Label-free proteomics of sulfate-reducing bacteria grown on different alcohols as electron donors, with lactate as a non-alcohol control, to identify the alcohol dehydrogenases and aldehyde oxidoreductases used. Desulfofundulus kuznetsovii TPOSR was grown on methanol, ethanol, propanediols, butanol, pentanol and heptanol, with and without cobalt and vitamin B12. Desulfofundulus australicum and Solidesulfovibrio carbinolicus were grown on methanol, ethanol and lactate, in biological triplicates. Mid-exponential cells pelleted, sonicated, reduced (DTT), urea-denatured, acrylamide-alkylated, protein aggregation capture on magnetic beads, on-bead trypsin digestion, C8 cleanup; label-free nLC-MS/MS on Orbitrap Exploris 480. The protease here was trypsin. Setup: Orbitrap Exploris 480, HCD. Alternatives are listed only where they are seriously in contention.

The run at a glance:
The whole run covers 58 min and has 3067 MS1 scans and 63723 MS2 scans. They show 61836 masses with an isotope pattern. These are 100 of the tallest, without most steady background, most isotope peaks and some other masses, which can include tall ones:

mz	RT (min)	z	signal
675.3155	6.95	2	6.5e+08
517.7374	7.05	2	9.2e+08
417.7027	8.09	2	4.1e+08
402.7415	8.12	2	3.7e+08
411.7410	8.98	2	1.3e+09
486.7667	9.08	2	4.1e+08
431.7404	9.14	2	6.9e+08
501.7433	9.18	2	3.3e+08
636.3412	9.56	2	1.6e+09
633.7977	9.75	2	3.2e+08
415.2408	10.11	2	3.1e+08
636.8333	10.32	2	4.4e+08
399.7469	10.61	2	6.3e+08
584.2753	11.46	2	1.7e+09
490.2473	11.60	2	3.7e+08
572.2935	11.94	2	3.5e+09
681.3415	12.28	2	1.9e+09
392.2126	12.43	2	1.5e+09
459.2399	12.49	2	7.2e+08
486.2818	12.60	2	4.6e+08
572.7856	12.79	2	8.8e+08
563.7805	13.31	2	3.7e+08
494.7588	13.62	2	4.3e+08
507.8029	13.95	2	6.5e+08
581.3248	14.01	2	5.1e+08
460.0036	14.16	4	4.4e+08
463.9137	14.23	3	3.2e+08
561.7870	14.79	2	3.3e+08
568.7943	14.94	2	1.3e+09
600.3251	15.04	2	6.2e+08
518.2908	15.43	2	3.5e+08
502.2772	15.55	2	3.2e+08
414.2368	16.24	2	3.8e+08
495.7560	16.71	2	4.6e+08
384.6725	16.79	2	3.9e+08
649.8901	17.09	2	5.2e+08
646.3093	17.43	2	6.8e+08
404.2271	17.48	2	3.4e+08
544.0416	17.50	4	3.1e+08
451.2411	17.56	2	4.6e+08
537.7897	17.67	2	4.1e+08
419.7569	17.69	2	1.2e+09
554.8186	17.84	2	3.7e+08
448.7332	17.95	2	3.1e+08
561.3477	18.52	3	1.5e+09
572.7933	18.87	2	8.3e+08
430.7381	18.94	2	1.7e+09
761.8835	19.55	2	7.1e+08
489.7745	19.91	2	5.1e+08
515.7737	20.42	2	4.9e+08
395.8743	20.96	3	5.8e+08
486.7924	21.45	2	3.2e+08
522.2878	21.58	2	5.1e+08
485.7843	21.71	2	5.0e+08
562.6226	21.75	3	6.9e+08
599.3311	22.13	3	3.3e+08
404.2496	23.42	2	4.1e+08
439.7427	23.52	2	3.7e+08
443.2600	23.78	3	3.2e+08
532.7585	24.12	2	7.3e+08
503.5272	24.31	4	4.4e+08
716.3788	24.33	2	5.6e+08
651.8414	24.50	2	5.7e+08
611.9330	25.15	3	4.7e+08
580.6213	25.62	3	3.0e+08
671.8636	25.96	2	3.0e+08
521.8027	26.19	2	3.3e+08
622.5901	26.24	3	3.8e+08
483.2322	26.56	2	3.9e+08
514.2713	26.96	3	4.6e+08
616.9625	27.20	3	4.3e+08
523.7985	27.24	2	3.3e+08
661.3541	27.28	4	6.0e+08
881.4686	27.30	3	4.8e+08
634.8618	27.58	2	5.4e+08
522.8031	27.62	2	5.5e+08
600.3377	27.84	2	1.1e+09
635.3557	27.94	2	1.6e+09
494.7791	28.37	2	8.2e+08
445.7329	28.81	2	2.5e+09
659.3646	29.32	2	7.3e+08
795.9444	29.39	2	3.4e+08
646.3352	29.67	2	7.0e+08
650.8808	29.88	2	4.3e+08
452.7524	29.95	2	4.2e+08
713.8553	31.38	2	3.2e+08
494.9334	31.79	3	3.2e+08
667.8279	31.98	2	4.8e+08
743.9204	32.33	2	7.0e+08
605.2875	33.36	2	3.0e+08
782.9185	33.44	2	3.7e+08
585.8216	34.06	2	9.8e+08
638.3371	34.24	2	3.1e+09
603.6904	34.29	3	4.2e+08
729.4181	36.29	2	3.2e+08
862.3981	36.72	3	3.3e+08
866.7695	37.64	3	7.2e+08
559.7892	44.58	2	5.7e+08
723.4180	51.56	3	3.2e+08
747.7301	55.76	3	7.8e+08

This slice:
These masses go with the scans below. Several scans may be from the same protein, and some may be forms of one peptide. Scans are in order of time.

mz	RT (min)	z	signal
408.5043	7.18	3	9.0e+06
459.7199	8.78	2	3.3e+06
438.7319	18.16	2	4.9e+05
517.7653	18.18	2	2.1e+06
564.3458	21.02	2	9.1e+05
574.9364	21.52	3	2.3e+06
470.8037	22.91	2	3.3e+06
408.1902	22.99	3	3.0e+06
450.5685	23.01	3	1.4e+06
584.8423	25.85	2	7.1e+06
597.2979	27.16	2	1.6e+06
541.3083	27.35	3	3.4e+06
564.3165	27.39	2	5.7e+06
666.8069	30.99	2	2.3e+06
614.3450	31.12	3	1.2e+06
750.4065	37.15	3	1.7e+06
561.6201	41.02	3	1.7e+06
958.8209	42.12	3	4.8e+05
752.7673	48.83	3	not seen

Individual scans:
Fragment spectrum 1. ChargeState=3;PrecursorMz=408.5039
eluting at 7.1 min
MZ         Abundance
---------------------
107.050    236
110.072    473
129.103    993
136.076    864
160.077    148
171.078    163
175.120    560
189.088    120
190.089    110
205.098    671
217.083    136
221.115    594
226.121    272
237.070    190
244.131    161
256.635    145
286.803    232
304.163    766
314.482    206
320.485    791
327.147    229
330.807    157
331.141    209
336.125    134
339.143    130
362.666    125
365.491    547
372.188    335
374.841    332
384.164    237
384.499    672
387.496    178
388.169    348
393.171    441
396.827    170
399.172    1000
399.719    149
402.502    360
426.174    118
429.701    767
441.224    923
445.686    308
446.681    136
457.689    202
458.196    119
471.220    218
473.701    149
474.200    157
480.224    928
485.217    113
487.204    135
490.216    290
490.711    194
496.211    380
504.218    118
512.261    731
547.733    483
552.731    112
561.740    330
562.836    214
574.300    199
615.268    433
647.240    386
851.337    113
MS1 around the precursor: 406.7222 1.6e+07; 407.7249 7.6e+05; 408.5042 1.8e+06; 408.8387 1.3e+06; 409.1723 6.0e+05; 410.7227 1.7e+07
Peak annotations: no ion series assigned
Peptide: no peptide assigned

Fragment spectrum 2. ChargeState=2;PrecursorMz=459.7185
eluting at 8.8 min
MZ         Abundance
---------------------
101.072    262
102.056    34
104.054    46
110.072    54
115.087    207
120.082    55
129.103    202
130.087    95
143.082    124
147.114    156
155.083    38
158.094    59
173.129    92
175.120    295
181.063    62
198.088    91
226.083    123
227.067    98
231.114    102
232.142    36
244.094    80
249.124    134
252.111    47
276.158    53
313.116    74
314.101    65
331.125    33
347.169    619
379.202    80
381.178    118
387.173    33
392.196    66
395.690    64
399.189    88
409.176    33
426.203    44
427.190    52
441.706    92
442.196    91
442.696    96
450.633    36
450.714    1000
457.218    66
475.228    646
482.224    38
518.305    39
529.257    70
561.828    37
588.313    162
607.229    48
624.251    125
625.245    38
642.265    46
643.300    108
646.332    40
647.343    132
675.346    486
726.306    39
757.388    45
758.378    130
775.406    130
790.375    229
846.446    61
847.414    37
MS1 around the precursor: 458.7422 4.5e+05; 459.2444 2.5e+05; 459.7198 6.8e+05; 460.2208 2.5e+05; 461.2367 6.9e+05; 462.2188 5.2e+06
Peak annotations: y1 +R (175.12) | y3 +GD (347.17) | y4 +Q (475.23) | y5 +L (588.31) | y6 +S (675.35) | y7 +D (790.38) | y7^2 (395.69) | b2 +QD (244.09) | b3 +S (331.13) | y1-NH3 (158.09) | y4-H2O (457.22) | y7-NH3^2 (387.17) | b2-H2O (226.08) | b2-NH3 (227.07) | b3-H2O (313.12) | b3-NH3 (314.10) | b4-H2O (426.20) | b7-H2O (726.31) | a1 (101.07) | p-H2O^2 (450.71)
Peptide: QDSLQGDR, 99%
From: 3-phosphoshikimate 1-carboxyvinyltransferase (aroA, A0A4P6HQC4, Solidesulfovibrio carbinolicus)
Likely also present: EFNHNMK (2+, m/z 460.21): y1 (147.11) | y3 (392.20) | y4 (529.26) | b5 (642.27) | y5 (643.30)

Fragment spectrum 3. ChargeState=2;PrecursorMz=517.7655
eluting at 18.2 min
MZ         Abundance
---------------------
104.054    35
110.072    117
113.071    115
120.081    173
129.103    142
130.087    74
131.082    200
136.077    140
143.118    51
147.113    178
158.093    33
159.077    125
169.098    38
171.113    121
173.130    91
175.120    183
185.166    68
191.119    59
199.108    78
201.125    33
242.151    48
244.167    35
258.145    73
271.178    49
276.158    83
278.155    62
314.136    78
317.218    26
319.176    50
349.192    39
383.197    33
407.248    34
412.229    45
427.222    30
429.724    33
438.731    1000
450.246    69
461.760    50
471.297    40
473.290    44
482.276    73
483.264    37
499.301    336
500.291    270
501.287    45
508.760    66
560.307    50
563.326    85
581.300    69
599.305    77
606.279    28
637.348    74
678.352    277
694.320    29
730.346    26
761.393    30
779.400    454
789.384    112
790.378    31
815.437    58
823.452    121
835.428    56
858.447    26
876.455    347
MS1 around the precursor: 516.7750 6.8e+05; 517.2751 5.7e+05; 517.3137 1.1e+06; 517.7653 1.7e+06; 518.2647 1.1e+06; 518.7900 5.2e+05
Peak annotations: y1 +K (147.11) | y2 +M (278.16) | y3 +A (349.19) | y4 +T (450.25) | y5 +L (563.33) | y6 +D (678.35) | y7 +T (779.40) | y8 +P (876.46) | y8^2 (438.73) | b2 +GT (159.08) | y1-H2O (129.10) | y1-NH3 (130.09) | y7-H2O (761.39) | y8-H2O (858.45) | y8-H2O^2 (429.72) | a2 (131.08) | p-H2O^2 (508.76) | int(TP-CO) (171.11) | int(TP) (199.11) | int(PTD) (314.14) | int(PTDL) (427.22) | int(PTDLTA) (599.31) | M immonium (104.05)
Peptide: GTPTDLTAMK, 99%
From: Phosphoserine phosphatase (serB, A0A4P6HI37, Solidesulfovibrio carbinolicus)

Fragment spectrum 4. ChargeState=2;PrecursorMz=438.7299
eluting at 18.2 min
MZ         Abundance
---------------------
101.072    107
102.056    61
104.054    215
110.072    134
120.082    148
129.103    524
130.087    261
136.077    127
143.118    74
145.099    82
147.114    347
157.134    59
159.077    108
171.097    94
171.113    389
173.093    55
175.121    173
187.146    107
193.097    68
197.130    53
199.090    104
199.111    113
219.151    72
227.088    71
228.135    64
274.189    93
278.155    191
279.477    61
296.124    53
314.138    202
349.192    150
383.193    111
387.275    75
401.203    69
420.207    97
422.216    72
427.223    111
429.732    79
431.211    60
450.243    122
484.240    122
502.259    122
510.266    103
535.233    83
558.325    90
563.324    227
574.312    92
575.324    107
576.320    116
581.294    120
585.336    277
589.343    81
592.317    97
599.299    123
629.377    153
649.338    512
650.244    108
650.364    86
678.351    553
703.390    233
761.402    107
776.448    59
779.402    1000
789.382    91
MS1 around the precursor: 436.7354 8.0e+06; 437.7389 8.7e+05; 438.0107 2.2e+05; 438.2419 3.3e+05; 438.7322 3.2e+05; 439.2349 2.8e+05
Compared with scan 3, the neutral mass is about 158.07 Da lighter. The two peak together, so the shorter may have broken off the longer in the ion source. The peaks in common include that scan's y1, y2, y3, y4, y5, y6 and y7.
Peak annotations: y1 +K (147.11) | y2 +M (278.16) | y3 +A (349.19) | y4 +T (450.24) | y5 +L (563.32) | y6 +D (678.35) | y7 +T (779.40) | b2 +PT (199.11) | b3 +D (314.14) | b4 +L (427.22) | b6 +TA (599.30) | y1-H2O (129.10) | y1-NH3 (130.09) | y7-H2O (761.40) | b3-H2O (296.12) | b5-H2O (510.27) | b6-H2O (581.29) | a2 (171.11) | p-H2O^2 (429.73) | int(TA-CO) (145.10) | int(TA) (173.09) | int(DLTA) (401.20) | M immonium (104.05)
Peptide: PTDLTAMK, 99%
From: Phosphoserine phosphatase (serB, A0A4P6HI37, Solidesulfovibrio carbinolicus)

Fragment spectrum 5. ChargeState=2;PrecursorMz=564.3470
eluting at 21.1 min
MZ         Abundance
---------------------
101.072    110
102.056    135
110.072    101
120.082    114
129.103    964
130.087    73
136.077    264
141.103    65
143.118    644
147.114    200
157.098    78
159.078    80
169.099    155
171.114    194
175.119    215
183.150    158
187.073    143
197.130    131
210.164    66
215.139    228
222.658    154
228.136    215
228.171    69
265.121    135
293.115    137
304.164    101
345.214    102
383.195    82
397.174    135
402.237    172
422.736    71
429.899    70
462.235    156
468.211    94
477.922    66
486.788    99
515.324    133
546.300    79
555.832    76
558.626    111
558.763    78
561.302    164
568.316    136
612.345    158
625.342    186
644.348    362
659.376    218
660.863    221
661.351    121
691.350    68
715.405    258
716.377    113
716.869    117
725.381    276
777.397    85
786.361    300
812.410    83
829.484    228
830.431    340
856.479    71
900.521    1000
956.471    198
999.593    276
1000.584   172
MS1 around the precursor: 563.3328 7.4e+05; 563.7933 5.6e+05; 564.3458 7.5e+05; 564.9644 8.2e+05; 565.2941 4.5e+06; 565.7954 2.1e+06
Peak annotations: y1 +R (175.12) | y2 +E (304.16) | y5 +LLE (659.38) | y7 +GI (829.48) | y8 +A (900.52) | y9 +V (999.59) | b2 +KV (228.17) | b2-H2O (210.16) | p-NH3^2 (555.83) | E immonium (102.06)
Peptide: KVAGILLEER, 99%
From: BPL/LPL catalytic domain-containing protein (C3Y92_12895, A0A4P6HS25, Solidesulfovibrio carbinolicus)
Likely also present: EGLDAELGPTK (2+, m/z 565.29): y1 (147.11) | b2 (187.07) | y3 (345.21) | y4 (402.24) | y5 (515.32) | y7 (715.41) | y8 (830.43)

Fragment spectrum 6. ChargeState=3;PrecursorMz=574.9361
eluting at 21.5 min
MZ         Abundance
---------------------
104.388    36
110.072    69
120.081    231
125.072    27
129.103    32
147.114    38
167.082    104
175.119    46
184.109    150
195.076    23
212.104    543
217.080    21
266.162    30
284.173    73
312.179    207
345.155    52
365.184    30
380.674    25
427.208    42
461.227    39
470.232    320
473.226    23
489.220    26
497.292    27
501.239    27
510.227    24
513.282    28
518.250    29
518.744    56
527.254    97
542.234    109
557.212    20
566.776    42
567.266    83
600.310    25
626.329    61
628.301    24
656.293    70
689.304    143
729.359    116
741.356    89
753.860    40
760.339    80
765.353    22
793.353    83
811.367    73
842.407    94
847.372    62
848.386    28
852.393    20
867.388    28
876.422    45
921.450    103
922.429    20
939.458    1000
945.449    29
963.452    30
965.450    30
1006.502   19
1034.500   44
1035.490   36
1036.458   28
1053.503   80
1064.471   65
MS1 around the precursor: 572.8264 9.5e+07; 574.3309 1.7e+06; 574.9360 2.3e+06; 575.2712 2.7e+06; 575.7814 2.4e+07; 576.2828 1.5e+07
Peak annotations: y1 +R (175.12) | y2 +H (312.18) | y3 +D (427.21) | y4 +D (542.23) | y5 +F (689.30) | y5^2 (345.16) | y6 +A (760.34) | y6^2 (380.67) | y7 +S (847.37) | y12^2 (753.86) | y13^2 +D (811.37) | b2 +TD (217.08) | b4 +QR (501.24) | b5 +V (600.31) | b6 +E (729.36) | b6^2 (365.18) | b7 +F (876.42) | b8 +S (963.45) | b9 +A (1034.50) | b8-H2O (945.45) | b8-H2O^2 (473.23) | a9 (1006.50) | int(QRVE) (513.28) | H immonium (110.07) | F immonium (120.08)
Peptide: TDQRVEFSAFDDHR, 99%
From: 3-phosphoshikimate 1-carboxyvinyltransferase (aroA, A0A4P6HQC4, Solidesulfovibrio carbinolicus)

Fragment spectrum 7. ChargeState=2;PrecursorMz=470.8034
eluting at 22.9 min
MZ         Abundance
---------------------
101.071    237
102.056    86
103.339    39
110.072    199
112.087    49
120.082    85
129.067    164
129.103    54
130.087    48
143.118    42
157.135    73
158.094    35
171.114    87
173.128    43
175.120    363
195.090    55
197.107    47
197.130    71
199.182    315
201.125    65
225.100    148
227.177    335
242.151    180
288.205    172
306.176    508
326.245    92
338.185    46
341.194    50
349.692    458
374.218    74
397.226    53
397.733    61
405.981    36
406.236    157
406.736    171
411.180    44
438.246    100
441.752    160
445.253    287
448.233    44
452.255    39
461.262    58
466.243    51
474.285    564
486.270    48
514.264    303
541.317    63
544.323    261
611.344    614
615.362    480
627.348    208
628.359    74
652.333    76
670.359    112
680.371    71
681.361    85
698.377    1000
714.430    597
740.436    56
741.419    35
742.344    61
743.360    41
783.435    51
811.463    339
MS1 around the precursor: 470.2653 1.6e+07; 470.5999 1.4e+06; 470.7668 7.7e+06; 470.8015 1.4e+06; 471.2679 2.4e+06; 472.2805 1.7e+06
Peak annotations: y1 +R (175.12) | y4 +AAG (374.22) | y5 +A (445.25) | y6 +V (544.32) | y7 +A (615.36) | y8 +V (714.43) | b2 +LL (227.18) | b3 +V (326.25) | y1-NH3 (158.09) | a2 (199.18) | R-NH3 immonium (112.09)
Peptide: LLVAVAAAGR, 99%
From: 3-phosphoshikimate 1-carboxyvinyltransferase (aroA, A0A4P6HQC4, Solidesulfovibrio carbinolicus)
Likely also present: GALSHWIR (2+, m/z 470.26): b2 (129.07) | b3 (242.15) | y2 (288.21) | b5 (466.24) | y3 (474.29) | y4 (611.34) | y5 (698.38) | y6 (811.46)

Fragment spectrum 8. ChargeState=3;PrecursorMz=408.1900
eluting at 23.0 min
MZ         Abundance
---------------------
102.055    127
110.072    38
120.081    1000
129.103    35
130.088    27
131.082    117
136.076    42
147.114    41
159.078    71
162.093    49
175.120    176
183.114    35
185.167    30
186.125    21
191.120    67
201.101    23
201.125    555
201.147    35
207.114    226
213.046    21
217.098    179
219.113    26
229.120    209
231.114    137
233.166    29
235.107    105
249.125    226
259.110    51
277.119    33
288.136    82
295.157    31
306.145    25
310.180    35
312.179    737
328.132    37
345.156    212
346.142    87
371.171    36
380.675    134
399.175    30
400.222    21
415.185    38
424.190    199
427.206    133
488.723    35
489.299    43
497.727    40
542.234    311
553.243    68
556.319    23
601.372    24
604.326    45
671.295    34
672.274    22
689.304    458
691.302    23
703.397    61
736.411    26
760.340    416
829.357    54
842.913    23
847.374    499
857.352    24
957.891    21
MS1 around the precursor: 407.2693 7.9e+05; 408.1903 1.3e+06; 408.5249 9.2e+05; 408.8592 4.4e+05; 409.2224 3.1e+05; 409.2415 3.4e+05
Against scan 6, this peptide measures about 500.24 Da lighter. Shared peaks include scan 6's y2, y3, y4, y5, y5^2, y6, y6^2 and y7. Shifted by that mass: scan 6's b6 to 229.12 (b2 here).
Peak annotations: y1 +R (175.12) | y2 +H (312.18) | y3 +D (427.21) | y4 +D (542.23) | y5 +F (689.30) | y5^2 (345.16) | y6 +A (760.34) | y6^2 (380.68) | y7 +S (847.37) | y7^2 (424.19) | y8^2 +F (497.73) | b2 +VE (229.12) | y5-H2O (671.30) | y5-NH3 (672.27) | y7-H2O (829.36) | y7-H2O^2 (415.19) | y8-H2O^2 (488.72) | y9-H2O^2 (553.24) | a2 (201.13) | int(SA-CO) (131.08) | int(SA) (159.08) | int(AF-CO) (191.12) | int(FS-CO) (207.11) | int(FS-H2O) (217.10) | int(AF) (219.11) | int(FS) (235.11) | int(EF-CO) (249.13) | int(EF-H2O) (259.11) | int(EF) (277.12) | int(FSA-H2O) (288.14) | int(FSA) (306.15) | E immonium (102.06) | H immonium (110.07) | F immonium (120.08)
Peptide: VEFSAFDDHR, 99%
From: 3-phosphoshikimate 1-carboxyvinyltransferase (aroA, A0A4P6HQC4, Solidesulfovibrio carbinolicus)

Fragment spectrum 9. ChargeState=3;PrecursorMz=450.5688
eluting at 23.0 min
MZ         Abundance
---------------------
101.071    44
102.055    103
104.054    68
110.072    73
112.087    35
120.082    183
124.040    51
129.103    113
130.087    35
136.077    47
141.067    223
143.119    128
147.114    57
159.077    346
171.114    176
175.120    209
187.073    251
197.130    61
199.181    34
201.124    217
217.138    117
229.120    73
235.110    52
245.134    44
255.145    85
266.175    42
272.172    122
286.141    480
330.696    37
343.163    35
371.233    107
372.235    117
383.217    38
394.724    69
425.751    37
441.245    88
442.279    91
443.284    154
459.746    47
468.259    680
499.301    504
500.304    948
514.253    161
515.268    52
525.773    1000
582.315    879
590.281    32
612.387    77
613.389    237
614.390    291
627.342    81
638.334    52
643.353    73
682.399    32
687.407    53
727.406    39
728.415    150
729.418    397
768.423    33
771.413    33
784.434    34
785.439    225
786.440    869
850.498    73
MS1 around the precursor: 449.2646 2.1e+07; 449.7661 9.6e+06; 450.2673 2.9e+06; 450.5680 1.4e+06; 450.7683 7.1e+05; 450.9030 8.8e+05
Peak annotations: y1 +R (175.12) | y4^2 +SLR (266.18) | y5^2 +E (330.70) | y6^2 +Q (394.72) | y7^2 +F (468.26) | y8^2 +D (525.77) | y9^2 +I (582.32) | b2 +GE (187.07) | y5-NH3 (643.35) | y6-NH3 (771.41) | y7-NH3^2 (459.75) | a2 (159.08) | Q immonium (101.07) | E immonium (102.06) | R-NH3 immonium (112.09) | F immonium (120.08)
Peptide: GEIDFQESLRR, 99%
From: Phosphoserine phosphatase (serB, A0A4P6HI37, Solidesulfovibrio carbinolicus)
Likely also present: LGDIGGIPR (2+, m/z 449.26): b2 (171.11) | y2 (272.17) | b3 (286.14) | y4 (442.28) | y5 (499.30) | y6 (612.39) | y8 (784.43)

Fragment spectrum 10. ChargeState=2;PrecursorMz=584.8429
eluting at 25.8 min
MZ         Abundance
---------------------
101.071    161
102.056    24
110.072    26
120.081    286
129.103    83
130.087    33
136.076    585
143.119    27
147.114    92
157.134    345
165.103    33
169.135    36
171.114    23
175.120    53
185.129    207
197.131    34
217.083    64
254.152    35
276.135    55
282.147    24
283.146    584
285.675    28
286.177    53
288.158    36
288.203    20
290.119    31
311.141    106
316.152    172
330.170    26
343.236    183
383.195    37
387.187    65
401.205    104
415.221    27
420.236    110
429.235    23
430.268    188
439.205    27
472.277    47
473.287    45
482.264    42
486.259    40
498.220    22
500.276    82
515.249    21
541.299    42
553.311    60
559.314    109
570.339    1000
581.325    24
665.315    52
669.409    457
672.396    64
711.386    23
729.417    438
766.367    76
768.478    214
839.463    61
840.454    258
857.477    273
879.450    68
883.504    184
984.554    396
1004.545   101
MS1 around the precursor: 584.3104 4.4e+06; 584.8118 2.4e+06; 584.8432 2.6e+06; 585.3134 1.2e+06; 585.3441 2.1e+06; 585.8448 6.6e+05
Peak annotations: y1 +R (175.12) | y2 +I (288.20) | y4 +GQ (473.29) | y5 +P (570.34) | y5^2 (285.68) | y6 +V (669.41) | y7 +V (768.48) | y8 +D (883.50) | y9 +T (984.55) | b2 +AI (185.13) | b3 +T (286.18) | b4 +D (401.21) | b5 +V (500.28) | y5-NH3 (553.31) | b4-H2O (383.20) | b5-H2O (482.26) | a2 (157.13) | a5 (472.28) | int(VP-CO) (169.14) | int(VP) (197.13) | int(TD) (217.08) | int(VPG) (254.15) | int(TDV) (316.15) | int(ITD) (330.17) | int(TDVV) (415.22) | int(ITDV) (429.24) | Q immonium (101.07)
Peptide: AITDVVPGQIR, 99%
From: 3-phosphoshikimate 1-carboxyvinyltransferase (aroA, A0A4P6HQC4, Solidesulfovibrio carbinolicus)
Likely also present: YFQGIESPVK (2+, m/z 584.31): y1 (147.11) | b2 (311.14) | y3 (343.24) | y4 (430.27) | y5 (559.31) | y6 (672.40) | y7 (729.42) | y8 (857.48) | y9 (1004.55)

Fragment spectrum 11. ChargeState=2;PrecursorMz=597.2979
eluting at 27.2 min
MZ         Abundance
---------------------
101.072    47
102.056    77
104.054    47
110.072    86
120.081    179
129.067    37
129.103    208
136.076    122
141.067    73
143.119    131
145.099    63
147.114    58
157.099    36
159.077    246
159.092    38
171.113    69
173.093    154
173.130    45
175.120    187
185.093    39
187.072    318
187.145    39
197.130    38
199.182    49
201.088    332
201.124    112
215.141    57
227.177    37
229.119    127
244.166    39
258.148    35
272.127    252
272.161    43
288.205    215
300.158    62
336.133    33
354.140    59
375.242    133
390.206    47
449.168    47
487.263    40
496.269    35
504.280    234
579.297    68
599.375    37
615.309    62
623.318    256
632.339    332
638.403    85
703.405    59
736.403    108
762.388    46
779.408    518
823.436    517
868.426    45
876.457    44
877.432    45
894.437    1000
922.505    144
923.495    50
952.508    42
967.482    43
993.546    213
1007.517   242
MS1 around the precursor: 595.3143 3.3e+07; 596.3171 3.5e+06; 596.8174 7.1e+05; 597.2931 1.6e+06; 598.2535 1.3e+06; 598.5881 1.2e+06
Relative to scan 9, the neutral mass is about 156.10 Da lighter. Recurring here: scan 9's b2 and y1. Shifted by that mass, divided by the ion's charge: that scan's y7^2 to 390.21 (y6^2 here).
Peak annotations: y1 +R (175.12) | y2 +L (288.21) | y4 +ES (504.28) | y5 +Q (632.34) | y6 +F (779.41) | y6^2 (390.21) | y7 +D (894.44) | y8 +I (1007.52) | b2 +GE (187.07) | b3 +I (300.16) | y5-NH3 (615.31) | y6-NH3 (762.39) | a2 (159.08) | a3 (272.16) | int(SL-CO) (173.13) | int(SL) (201.12) | int(ID) (229.12) | Q immonium (101.07) | E immonium (102.06) | F immonium (120.08)
Peptide: GEIDFQESLR, 99%
From: Phosphoserine phosphatase (serB, A0A4P6HI37, Solidesulfovibrio carbinolicus)

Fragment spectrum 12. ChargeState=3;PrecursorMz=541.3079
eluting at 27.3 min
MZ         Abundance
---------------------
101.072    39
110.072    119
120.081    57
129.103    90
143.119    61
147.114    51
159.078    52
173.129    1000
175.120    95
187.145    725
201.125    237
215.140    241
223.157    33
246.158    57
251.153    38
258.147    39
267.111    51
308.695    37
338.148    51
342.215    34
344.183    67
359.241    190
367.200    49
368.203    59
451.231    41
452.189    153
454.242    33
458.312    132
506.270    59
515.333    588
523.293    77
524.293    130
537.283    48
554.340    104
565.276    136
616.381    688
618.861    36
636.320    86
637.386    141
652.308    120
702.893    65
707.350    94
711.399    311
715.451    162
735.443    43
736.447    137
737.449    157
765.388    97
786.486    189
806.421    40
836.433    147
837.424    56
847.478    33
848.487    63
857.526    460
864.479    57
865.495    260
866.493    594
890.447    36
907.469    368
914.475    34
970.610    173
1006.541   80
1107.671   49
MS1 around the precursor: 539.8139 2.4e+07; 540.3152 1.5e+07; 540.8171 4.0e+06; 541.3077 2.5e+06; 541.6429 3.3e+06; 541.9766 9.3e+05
Peak annotations: y1 +R (175.12) | y2 +A (246.16) | y3 +I (359.24) | y4 +V (458.31) | y5 +G (515.33) | y6 +T (616.38) | y6^2 (308.70) | y7 +V (715.45) | y8 +A (786.49) | y9 +A (857.53) | y10 +I (970.61) | y11 +H (1107.67) | y11^2 (554.34) | y12^2 +E (618.86) | y14^2 +NA (711.40) | b2 +SL (201.13) | b6 (652.31) | b7 +I (765.39) | b8 +A (836.43) | b9 +A (907.47) | b9^2 (454.24) | b10 +V (1006.54) | y3-NH3 (342.22) | y14-NH3^2 (702.89) | b9-NH3 (890.45) | a2 (173.13) | int(TG) (159.08) | int(HI-CO) (223.16) | int(HI) (251.15) | int(VTG) (258.15) | int(EH) (267.11) | int(AEH) (338.15) | int(AEHI) (451.23) | int(NAEH) (452.19) | H immonium (110.07)
Peptide: SLNAEHIAAVTGVIAR, 99%
From: Phosphoserine phosphatase (serB, A0A4P6HI37, Solidesulfovibrio carbinolicus)
Likely also present: TLEVIGVGYK (2+, m/z 539.81): y1 (147.11) | b2 (215.14) | b3 (344.18) | y3 (367.20) | y5 (523.29) | y7 (735.44)

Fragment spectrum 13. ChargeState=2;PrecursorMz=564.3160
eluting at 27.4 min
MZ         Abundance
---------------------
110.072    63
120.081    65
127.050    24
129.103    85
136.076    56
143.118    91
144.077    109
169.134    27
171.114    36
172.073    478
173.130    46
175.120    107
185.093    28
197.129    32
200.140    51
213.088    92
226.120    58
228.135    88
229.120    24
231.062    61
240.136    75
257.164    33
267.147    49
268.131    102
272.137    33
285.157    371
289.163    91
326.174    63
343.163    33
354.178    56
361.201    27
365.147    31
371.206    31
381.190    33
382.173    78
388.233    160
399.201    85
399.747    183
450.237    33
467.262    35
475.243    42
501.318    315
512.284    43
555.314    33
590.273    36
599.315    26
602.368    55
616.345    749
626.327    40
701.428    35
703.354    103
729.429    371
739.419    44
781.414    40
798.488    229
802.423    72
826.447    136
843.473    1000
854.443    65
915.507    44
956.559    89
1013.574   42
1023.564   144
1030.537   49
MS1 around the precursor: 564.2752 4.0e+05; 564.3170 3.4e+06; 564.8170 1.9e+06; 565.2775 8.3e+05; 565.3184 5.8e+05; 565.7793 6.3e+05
Peak annotations: y1 +R (175.12) | y2 +N (289.16) | y3 +V (388.23) | y4 +I (501.32) | y5 +D (616.35) | y6 +I (729.43) | y7 +N (843.47) | y8 +L (956.56) | y9 +G (1013.57) | b2 +NG (172.07) | b3 +L (285.16) | b4 +N (399.20) | b5 +I (512.28) | y2-NH3 (272.14) | y3-NH3 (371.21) | y5-NH3 (599.32) | y7-NH3 (826.45) | b3-H2O (267.15) | b3-NH3 (268.13) | b4-H2O (381.19) | b4-NH3 (382.17) | a2 (144.08) | a3 (257.16) | p-H2O^2 (555.31) | int(GL-CO) (143.12) | int(GL) (171.11) | int(LN-CO) (200.14) | int(LN) (228.14) | int(ID) (229.12) | int(NID) (343.16)
Peptide: NGLNIDIVNR, 99%
From: Phosphoserine phosphatase (serB, A0A4P6HI37, Solidesulfovibrio carbinolicus)

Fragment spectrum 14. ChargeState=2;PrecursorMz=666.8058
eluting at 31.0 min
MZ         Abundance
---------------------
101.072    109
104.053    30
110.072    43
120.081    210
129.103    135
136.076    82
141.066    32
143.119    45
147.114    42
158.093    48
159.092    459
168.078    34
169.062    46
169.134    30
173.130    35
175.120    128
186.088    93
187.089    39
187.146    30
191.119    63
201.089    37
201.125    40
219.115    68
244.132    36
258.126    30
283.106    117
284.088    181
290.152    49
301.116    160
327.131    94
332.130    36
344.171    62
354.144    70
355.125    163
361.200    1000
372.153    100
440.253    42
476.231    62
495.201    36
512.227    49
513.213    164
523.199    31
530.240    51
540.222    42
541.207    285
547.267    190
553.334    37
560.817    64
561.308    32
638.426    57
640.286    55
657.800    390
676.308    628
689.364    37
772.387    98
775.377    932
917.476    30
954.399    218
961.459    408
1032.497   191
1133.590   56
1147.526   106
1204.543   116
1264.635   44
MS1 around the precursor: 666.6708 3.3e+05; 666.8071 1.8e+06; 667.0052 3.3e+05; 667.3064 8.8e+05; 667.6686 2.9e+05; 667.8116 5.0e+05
Peak annotations: y1 +R (175.12) | y2 +W (361.20) | y3 +D (476.23) | y4 +A (547.27) | y5 +E (676.31) | y6 +V (775.38) | y7 +W (961.46) | y8 +A (1032.50) | y9 +D (1147.53) | y10 +G (1204.54) | b2 +QG (186.09) | b3 +D (301.12) | b4 +A (372.15) | y2-NH3 (344.17) | y4-NH3 (530.24) | b2-H2O (168.08) | b2-NH3 (169.06) | b3-H2O (283.11) | b3-NH3 (284.09) | b4-H2O (354.14) | b4-NH3 (355.13) | b5-H2O (540.22) | b5-NH3 (541.21) | b9-H2O (954.40) | a1 (101.07) | a2 (158.09) | p-H2O^2 (657.80) | int(EA) (201.09) | int(AW) (258.13) | W immonium (159.09)
Peptide: QGDAWVEADWR, 99%
From: 3-phosphoshikimate 1-carboxyvinyltransferase (aroA, A0A4P6HQC4, Solidesulfovibrio carbinolicus)

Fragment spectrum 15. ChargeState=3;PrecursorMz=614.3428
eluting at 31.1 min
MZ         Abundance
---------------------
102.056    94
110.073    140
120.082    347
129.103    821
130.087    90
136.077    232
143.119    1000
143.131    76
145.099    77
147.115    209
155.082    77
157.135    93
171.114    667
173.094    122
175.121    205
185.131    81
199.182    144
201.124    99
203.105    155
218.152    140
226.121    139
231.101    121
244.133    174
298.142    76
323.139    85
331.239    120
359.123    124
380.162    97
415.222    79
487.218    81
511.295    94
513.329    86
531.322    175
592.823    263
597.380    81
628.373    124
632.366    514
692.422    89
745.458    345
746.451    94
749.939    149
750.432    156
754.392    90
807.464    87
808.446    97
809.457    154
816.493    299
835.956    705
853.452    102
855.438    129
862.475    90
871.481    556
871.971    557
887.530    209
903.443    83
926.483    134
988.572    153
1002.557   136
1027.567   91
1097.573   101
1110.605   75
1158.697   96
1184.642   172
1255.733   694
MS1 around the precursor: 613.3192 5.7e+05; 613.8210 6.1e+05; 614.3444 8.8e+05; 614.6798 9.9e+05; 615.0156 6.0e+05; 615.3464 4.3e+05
Peak annotations: y1 +K (147.12) | y2 +A (218.15) | y3 +L (331.24) | y5 +AE (531.32) | y6 +T (632.37) | y7 +I (745.46) | y8 +A (816.49) | y9 +A (887.53) | y10 +T (988.57) | y12 +GL (1158.70) | y13 +P (1255.73) | y13^2 (628.37) | y14^2 +K (692.42) | y15^2 +D (749.94) | y16^2 +D (807.46) | y17^2 +G (835.96) | y18^2 +A (871.48) | b2 +VA (171.11) | b9 (853.45) | y1-H2O (129.10) | y1-NH3 (130.09) | y2-NH3 (201.12) | y18-H2O^2 (862.48) | a2 (143.12) | int(TA-CO) (145.10) | int(PG) (155.08) | int(AI-CO) (157.14) | int(TA) (173.09) | int(AI) (185.13) | int(DK) (244.13) | int(AGDD) (359.12) | int(ITAE) (415.22) | int(PGLTAA) (511.30) | E immonium (102.06)
Peptide: VAGDDKPGLTAAITAELAK, 99%
From: Phosphoserine phosphatase (serB, A0A4P6HI37, Solidesulfovibrio carbinolicus)

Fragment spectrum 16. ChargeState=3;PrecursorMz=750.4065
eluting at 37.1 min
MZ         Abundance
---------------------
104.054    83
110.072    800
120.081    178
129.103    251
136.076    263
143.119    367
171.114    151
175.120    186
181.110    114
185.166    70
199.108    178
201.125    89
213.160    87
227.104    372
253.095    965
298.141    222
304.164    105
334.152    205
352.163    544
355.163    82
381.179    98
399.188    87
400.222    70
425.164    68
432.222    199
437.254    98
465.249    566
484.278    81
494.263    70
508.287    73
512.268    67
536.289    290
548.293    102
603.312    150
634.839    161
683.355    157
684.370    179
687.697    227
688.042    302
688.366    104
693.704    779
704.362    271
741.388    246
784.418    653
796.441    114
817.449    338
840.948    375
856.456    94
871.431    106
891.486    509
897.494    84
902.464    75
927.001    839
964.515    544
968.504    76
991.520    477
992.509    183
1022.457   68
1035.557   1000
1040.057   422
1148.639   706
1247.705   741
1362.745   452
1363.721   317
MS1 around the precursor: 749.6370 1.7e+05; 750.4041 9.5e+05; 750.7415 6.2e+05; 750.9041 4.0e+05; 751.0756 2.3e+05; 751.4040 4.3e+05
Peak annotations: y1 +R (175.12) | y2 +E (304.16) | y4 +GA (432.22) | y8 (871.43) | y12^2 (634.84) | y13^2 +V (684.37) | y15^2 +AE (784.42) | y16^2 +L (840.95) | y17^2 +T (891.49) | y18^2 +A (927.00) | y19^2 +E (991.52) | y20^2 +P (1040.06) | y20^3 (693.70) | b2 +GL (171.11) | b20-H2O^2 (964.52) | a2 (143.12) | int(PEA) (298.14) | int(PEAT) (399.19)
Peptide: GLPEATLAEVAGRIPLNDGAER, 99%
From: Phosphoserine phosphatase (serB, A0A4P6HI37, Solidesulfovibrio carbinolicus)

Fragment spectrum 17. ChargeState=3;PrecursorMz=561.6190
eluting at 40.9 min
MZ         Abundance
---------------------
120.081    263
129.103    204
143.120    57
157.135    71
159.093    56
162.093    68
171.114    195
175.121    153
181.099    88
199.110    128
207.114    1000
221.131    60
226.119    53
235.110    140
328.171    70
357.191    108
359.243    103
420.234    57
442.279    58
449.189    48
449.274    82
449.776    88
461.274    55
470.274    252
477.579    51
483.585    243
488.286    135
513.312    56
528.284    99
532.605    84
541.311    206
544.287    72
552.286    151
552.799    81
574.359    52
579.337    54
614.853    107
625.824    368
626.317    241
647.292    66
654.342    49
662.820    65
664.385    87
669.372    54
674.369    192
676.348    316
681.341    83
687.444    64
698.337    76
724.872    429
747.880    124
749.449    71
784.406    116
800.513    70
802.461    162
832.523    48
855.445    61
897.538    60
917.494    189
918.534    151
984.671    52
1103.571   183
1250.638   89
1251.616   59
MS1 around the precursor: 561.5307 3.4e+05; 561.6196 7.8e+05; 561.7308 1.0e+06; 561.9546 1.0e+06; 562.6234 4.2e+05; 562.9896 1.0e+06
Peak annotations: y1 +R (175.12) | y3 +AI (359.24) | y4 +E (488.29) | y5 +W (674.37) | y6 +K (802.46) | y7 +D (917.49) | y8 +W (1103.57) | y8^2 (552.29) | y9 +F (1250.64) | y9^2 (625.82) | y10^2 +T (676.35) | y11^2 +P (724.87) | y11^3 (483.59) | y12^3 +F (532.61) | b2 +SF (235.11) | b11^2 (698.34) | y4-H2O (470.27) | a2 (207.11) | int(PT-CO) (171.11) | int(PT-H2O) (181.10) | int(PT) (199.11) | F immonium (120.08) | W immonium (159.09)
Peptide: SFPTFWDKWEAIR, 99%
From: 3-phosphoshikimate 1-carboxyvinyltransferase (aroA, A0A4P6HQC4, Solidesulfovibrio carbinolicus)

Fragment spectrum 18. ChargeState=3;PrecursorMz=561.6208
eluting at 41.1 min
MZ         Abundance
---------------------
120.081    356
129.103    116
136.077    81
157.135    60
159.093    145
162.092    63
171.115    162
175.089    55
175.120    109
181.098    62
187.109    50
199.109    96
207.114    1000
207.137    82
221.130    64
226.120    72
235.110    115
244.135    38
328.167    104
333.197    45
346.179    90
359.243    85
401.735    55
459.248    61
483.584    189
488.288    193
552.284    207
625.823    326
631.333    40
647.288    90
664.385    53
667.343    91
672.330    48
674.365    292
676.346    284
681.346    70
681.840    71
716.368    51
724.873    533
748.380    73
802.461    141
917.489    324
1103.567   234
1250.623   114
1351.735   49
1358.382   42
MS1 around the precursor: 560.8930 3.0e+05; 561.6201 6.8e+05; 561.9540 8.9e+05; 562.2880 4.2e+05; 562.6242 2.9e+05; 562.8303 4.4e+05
The same precursor as scan 17 and at about the same time. Recurring here: scan 17's y6, y7, y8, y8^2, y9^2, y10^2, y11^2 and y11^3.
Peak annotations: y1 +R (175.12) | y3 +AI (359.24) | y4 +E (488.29) | y5 +W (674.37) | y6 +K (802.46) | y6^2 (401.74) | y7 +D (917.49) | y7^2 (459.25) | y8 +W (1103.57) | y8^2 (552.28) | y9^2 +F (625.82) | y10^2 +T (676.35) | y11^2 +P (724.87) | y11^3 (483.58) | b2 +SF (235.11) | y10-H2O^2 (667.34) | a2 (207.11) | int(PT-CO) (171.12) | int(PT-H2O) (181.10) | int(PT) (199.11) | int(FPT-H2O) (328.17) | int(FPT) (346.18) | int(PTFWD) (647.29) | F immonium (120.08) | W immonium (159.09)
Peptide: SFPTFWDKWEAIR, 99%
From: 3-phosphoshikimate 1-carboxyvinyltransferase (aroA, A0A4P6HQC4, Solidesulfovibrio carbinolicus)

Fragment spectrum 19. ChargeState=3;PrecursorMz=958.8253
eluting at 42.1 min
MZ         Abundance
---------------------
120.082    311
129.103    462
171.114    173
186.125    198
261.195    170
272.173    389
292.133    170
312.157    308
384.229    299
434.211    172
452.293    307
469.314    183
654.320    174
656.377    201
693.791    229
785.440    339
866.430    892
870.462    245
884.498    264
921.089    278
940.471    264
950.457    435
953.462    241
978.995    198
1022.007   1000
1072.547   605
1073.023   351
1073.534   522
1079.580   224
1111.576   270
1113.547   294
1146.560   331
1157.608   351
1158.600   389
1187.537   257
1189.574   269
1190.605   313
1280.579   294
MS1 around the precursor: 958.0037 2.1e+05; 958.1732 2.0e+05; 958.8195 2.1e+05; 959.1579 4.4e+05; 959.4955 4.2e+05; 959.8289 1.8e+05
Peak annotations: y2 +PR (272.17) | y6 (656.38) | y7 +E (785.44) | y8 +V (884.50) | y10 +SW (1157.61) | y15^2 (866.43) | y18^2 +PVD (1022.01) | y19^2 +T (1072.55) | y21^2 +SF (1189.57) | b2 +LG (171.11) | b4 +VN (384.23) | int(PVD) (312.16) | F immonium (120.08)
Peptide: LGVNLSFTPVDPANYESWVEAQGKPR, 90%
From: Phosphoserine phosphatase (serB, A0A4P6HI37, Solidesulfovibrio carbinolicus)

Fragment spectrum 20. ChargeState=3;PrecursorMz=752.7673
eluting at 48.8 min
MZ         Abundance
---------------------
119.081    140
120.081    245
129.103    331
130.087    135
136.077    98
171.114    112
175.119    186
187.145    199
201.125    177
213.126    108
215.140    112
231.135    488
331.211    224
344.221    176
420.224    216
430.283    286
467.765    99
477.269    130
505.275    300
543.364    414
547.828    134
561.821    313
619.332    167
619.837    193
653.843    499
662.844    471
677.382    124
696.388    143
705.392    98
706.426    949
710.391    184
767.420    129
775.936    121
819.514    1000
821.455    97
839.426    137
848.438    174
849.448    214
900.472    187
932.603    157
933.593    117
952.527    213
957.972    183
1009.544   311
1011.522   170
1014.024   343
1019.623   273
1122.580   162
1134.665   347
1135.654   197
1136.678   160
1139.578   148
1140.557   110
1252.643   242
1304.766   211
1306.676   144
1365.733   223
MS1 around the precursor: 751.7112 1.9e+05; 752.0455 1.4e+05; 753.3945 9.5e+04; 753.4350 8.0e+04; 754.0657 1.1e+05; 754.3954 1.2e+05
Peak annotations: y1 +R (175.12) | y3 +GV (331.21) | y4 +V (430.28) | y5 +L (543.36) | y6 +Y (706.43) | y7 +L (819.51) | y8 +I (932.60) | y9 +S (1019.62) | y10 +D (1134.67) | y12 +GL (1304.77) | b9 (839.43) | b9^2 (420.22) | b10 +L (952.53) | b11 +G (1009.54) | b11^2 (505.28) | b12^2 +L (561.82) | b13^2 +D (619.33) | b14^2 +S (662.84) | b16^2 +IL (775.94) | b3-H2O^2 (120.08) | b10-H2O^2 (467.77) | b14-H2O (1306.68) | b14-H2O^2 (653.84) | b15-H2O^2 (710.39) | b16-NH3^2 (767.42) | int(LG) (171.11) | int(TL-CO) (187.15) | int(SI) (201.13) | int(TL) (215.14) | Y immonium (136.08) | b13^2+i (619.84)
Peptide: KGAGHSISTLGLDSILYLVGVR, 99%
From: Phosphoserine phosphatase (serB, A0A4P6HI37, Solidesulfovibrio carbinolicus)

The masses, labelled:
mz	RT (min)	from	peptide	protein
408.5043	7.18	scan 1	unknown	-
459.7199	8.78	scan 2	QDSLQGDR	aroA
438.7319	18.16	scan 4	PTDLTAMK	serB
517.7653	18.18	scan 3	GTPTDLTAMK	serB
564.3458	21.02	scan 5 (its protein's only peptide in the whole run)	KVAGILLEER	BPL/LPL catalytic domain-containing protein (A0A4P6HS25) (rests on one peptide)
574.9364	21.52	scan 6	TDQRVEFSAFDDHR	aroA
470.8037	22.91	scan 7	LLVAVAAAGR	aroA
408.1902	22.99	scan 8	VEFSAFDDHR	aroA
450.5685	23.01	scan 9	GEIDFQESLRR	serB
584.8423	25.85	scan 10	AITDVVPGQIR	aroA
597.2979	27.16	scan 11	GEIDFQESLR	serB
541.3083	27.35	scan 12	SLNAEHIAAVTGVIAR	serB
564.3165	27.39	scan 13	NGLNIDIVNR	serB
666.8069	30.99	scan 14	QGDAWVEADWR	aroA
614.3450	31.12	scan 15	VAGDDKPGLTAAITAELAK	serB
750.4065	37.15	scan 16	GLPEATLAEVAGRIPLNDGAER	serB
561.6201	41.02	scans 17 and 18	SFPTFWDKWEAIR	aroA
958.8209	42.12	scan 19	LGVNLSFTPVDPANYESWVEAQGKPR	serB
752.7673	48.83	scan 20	KGAGHSISTLGLDSILYLVGVR	serB

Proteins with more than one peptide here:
- Scans 2, 6, 7, 8, 10, 14, 17 and 18: 7 peptides of 3-phosphoshikimate 1-carboxyvinyltransferase (aroA, A0A4P6HQC4, Solidesulfovibrio carbinolicus). These scans cover residues 93-102, 215-236, 279-286, 387-400 and 426-438 of its 445 residues.
- Scans 3, 4, 9, 11, 12, 13, 15, 16, 19 and 20: 10 peptides of Phosphoserine phosphatase (serB, A0A4P6HI37, Solidesulfovibrio carbinolicus). These scans cover residues 11-29, 74-99, 108-133, 157-166, 232-242, 249-270 and 379-400 of its 406 residues.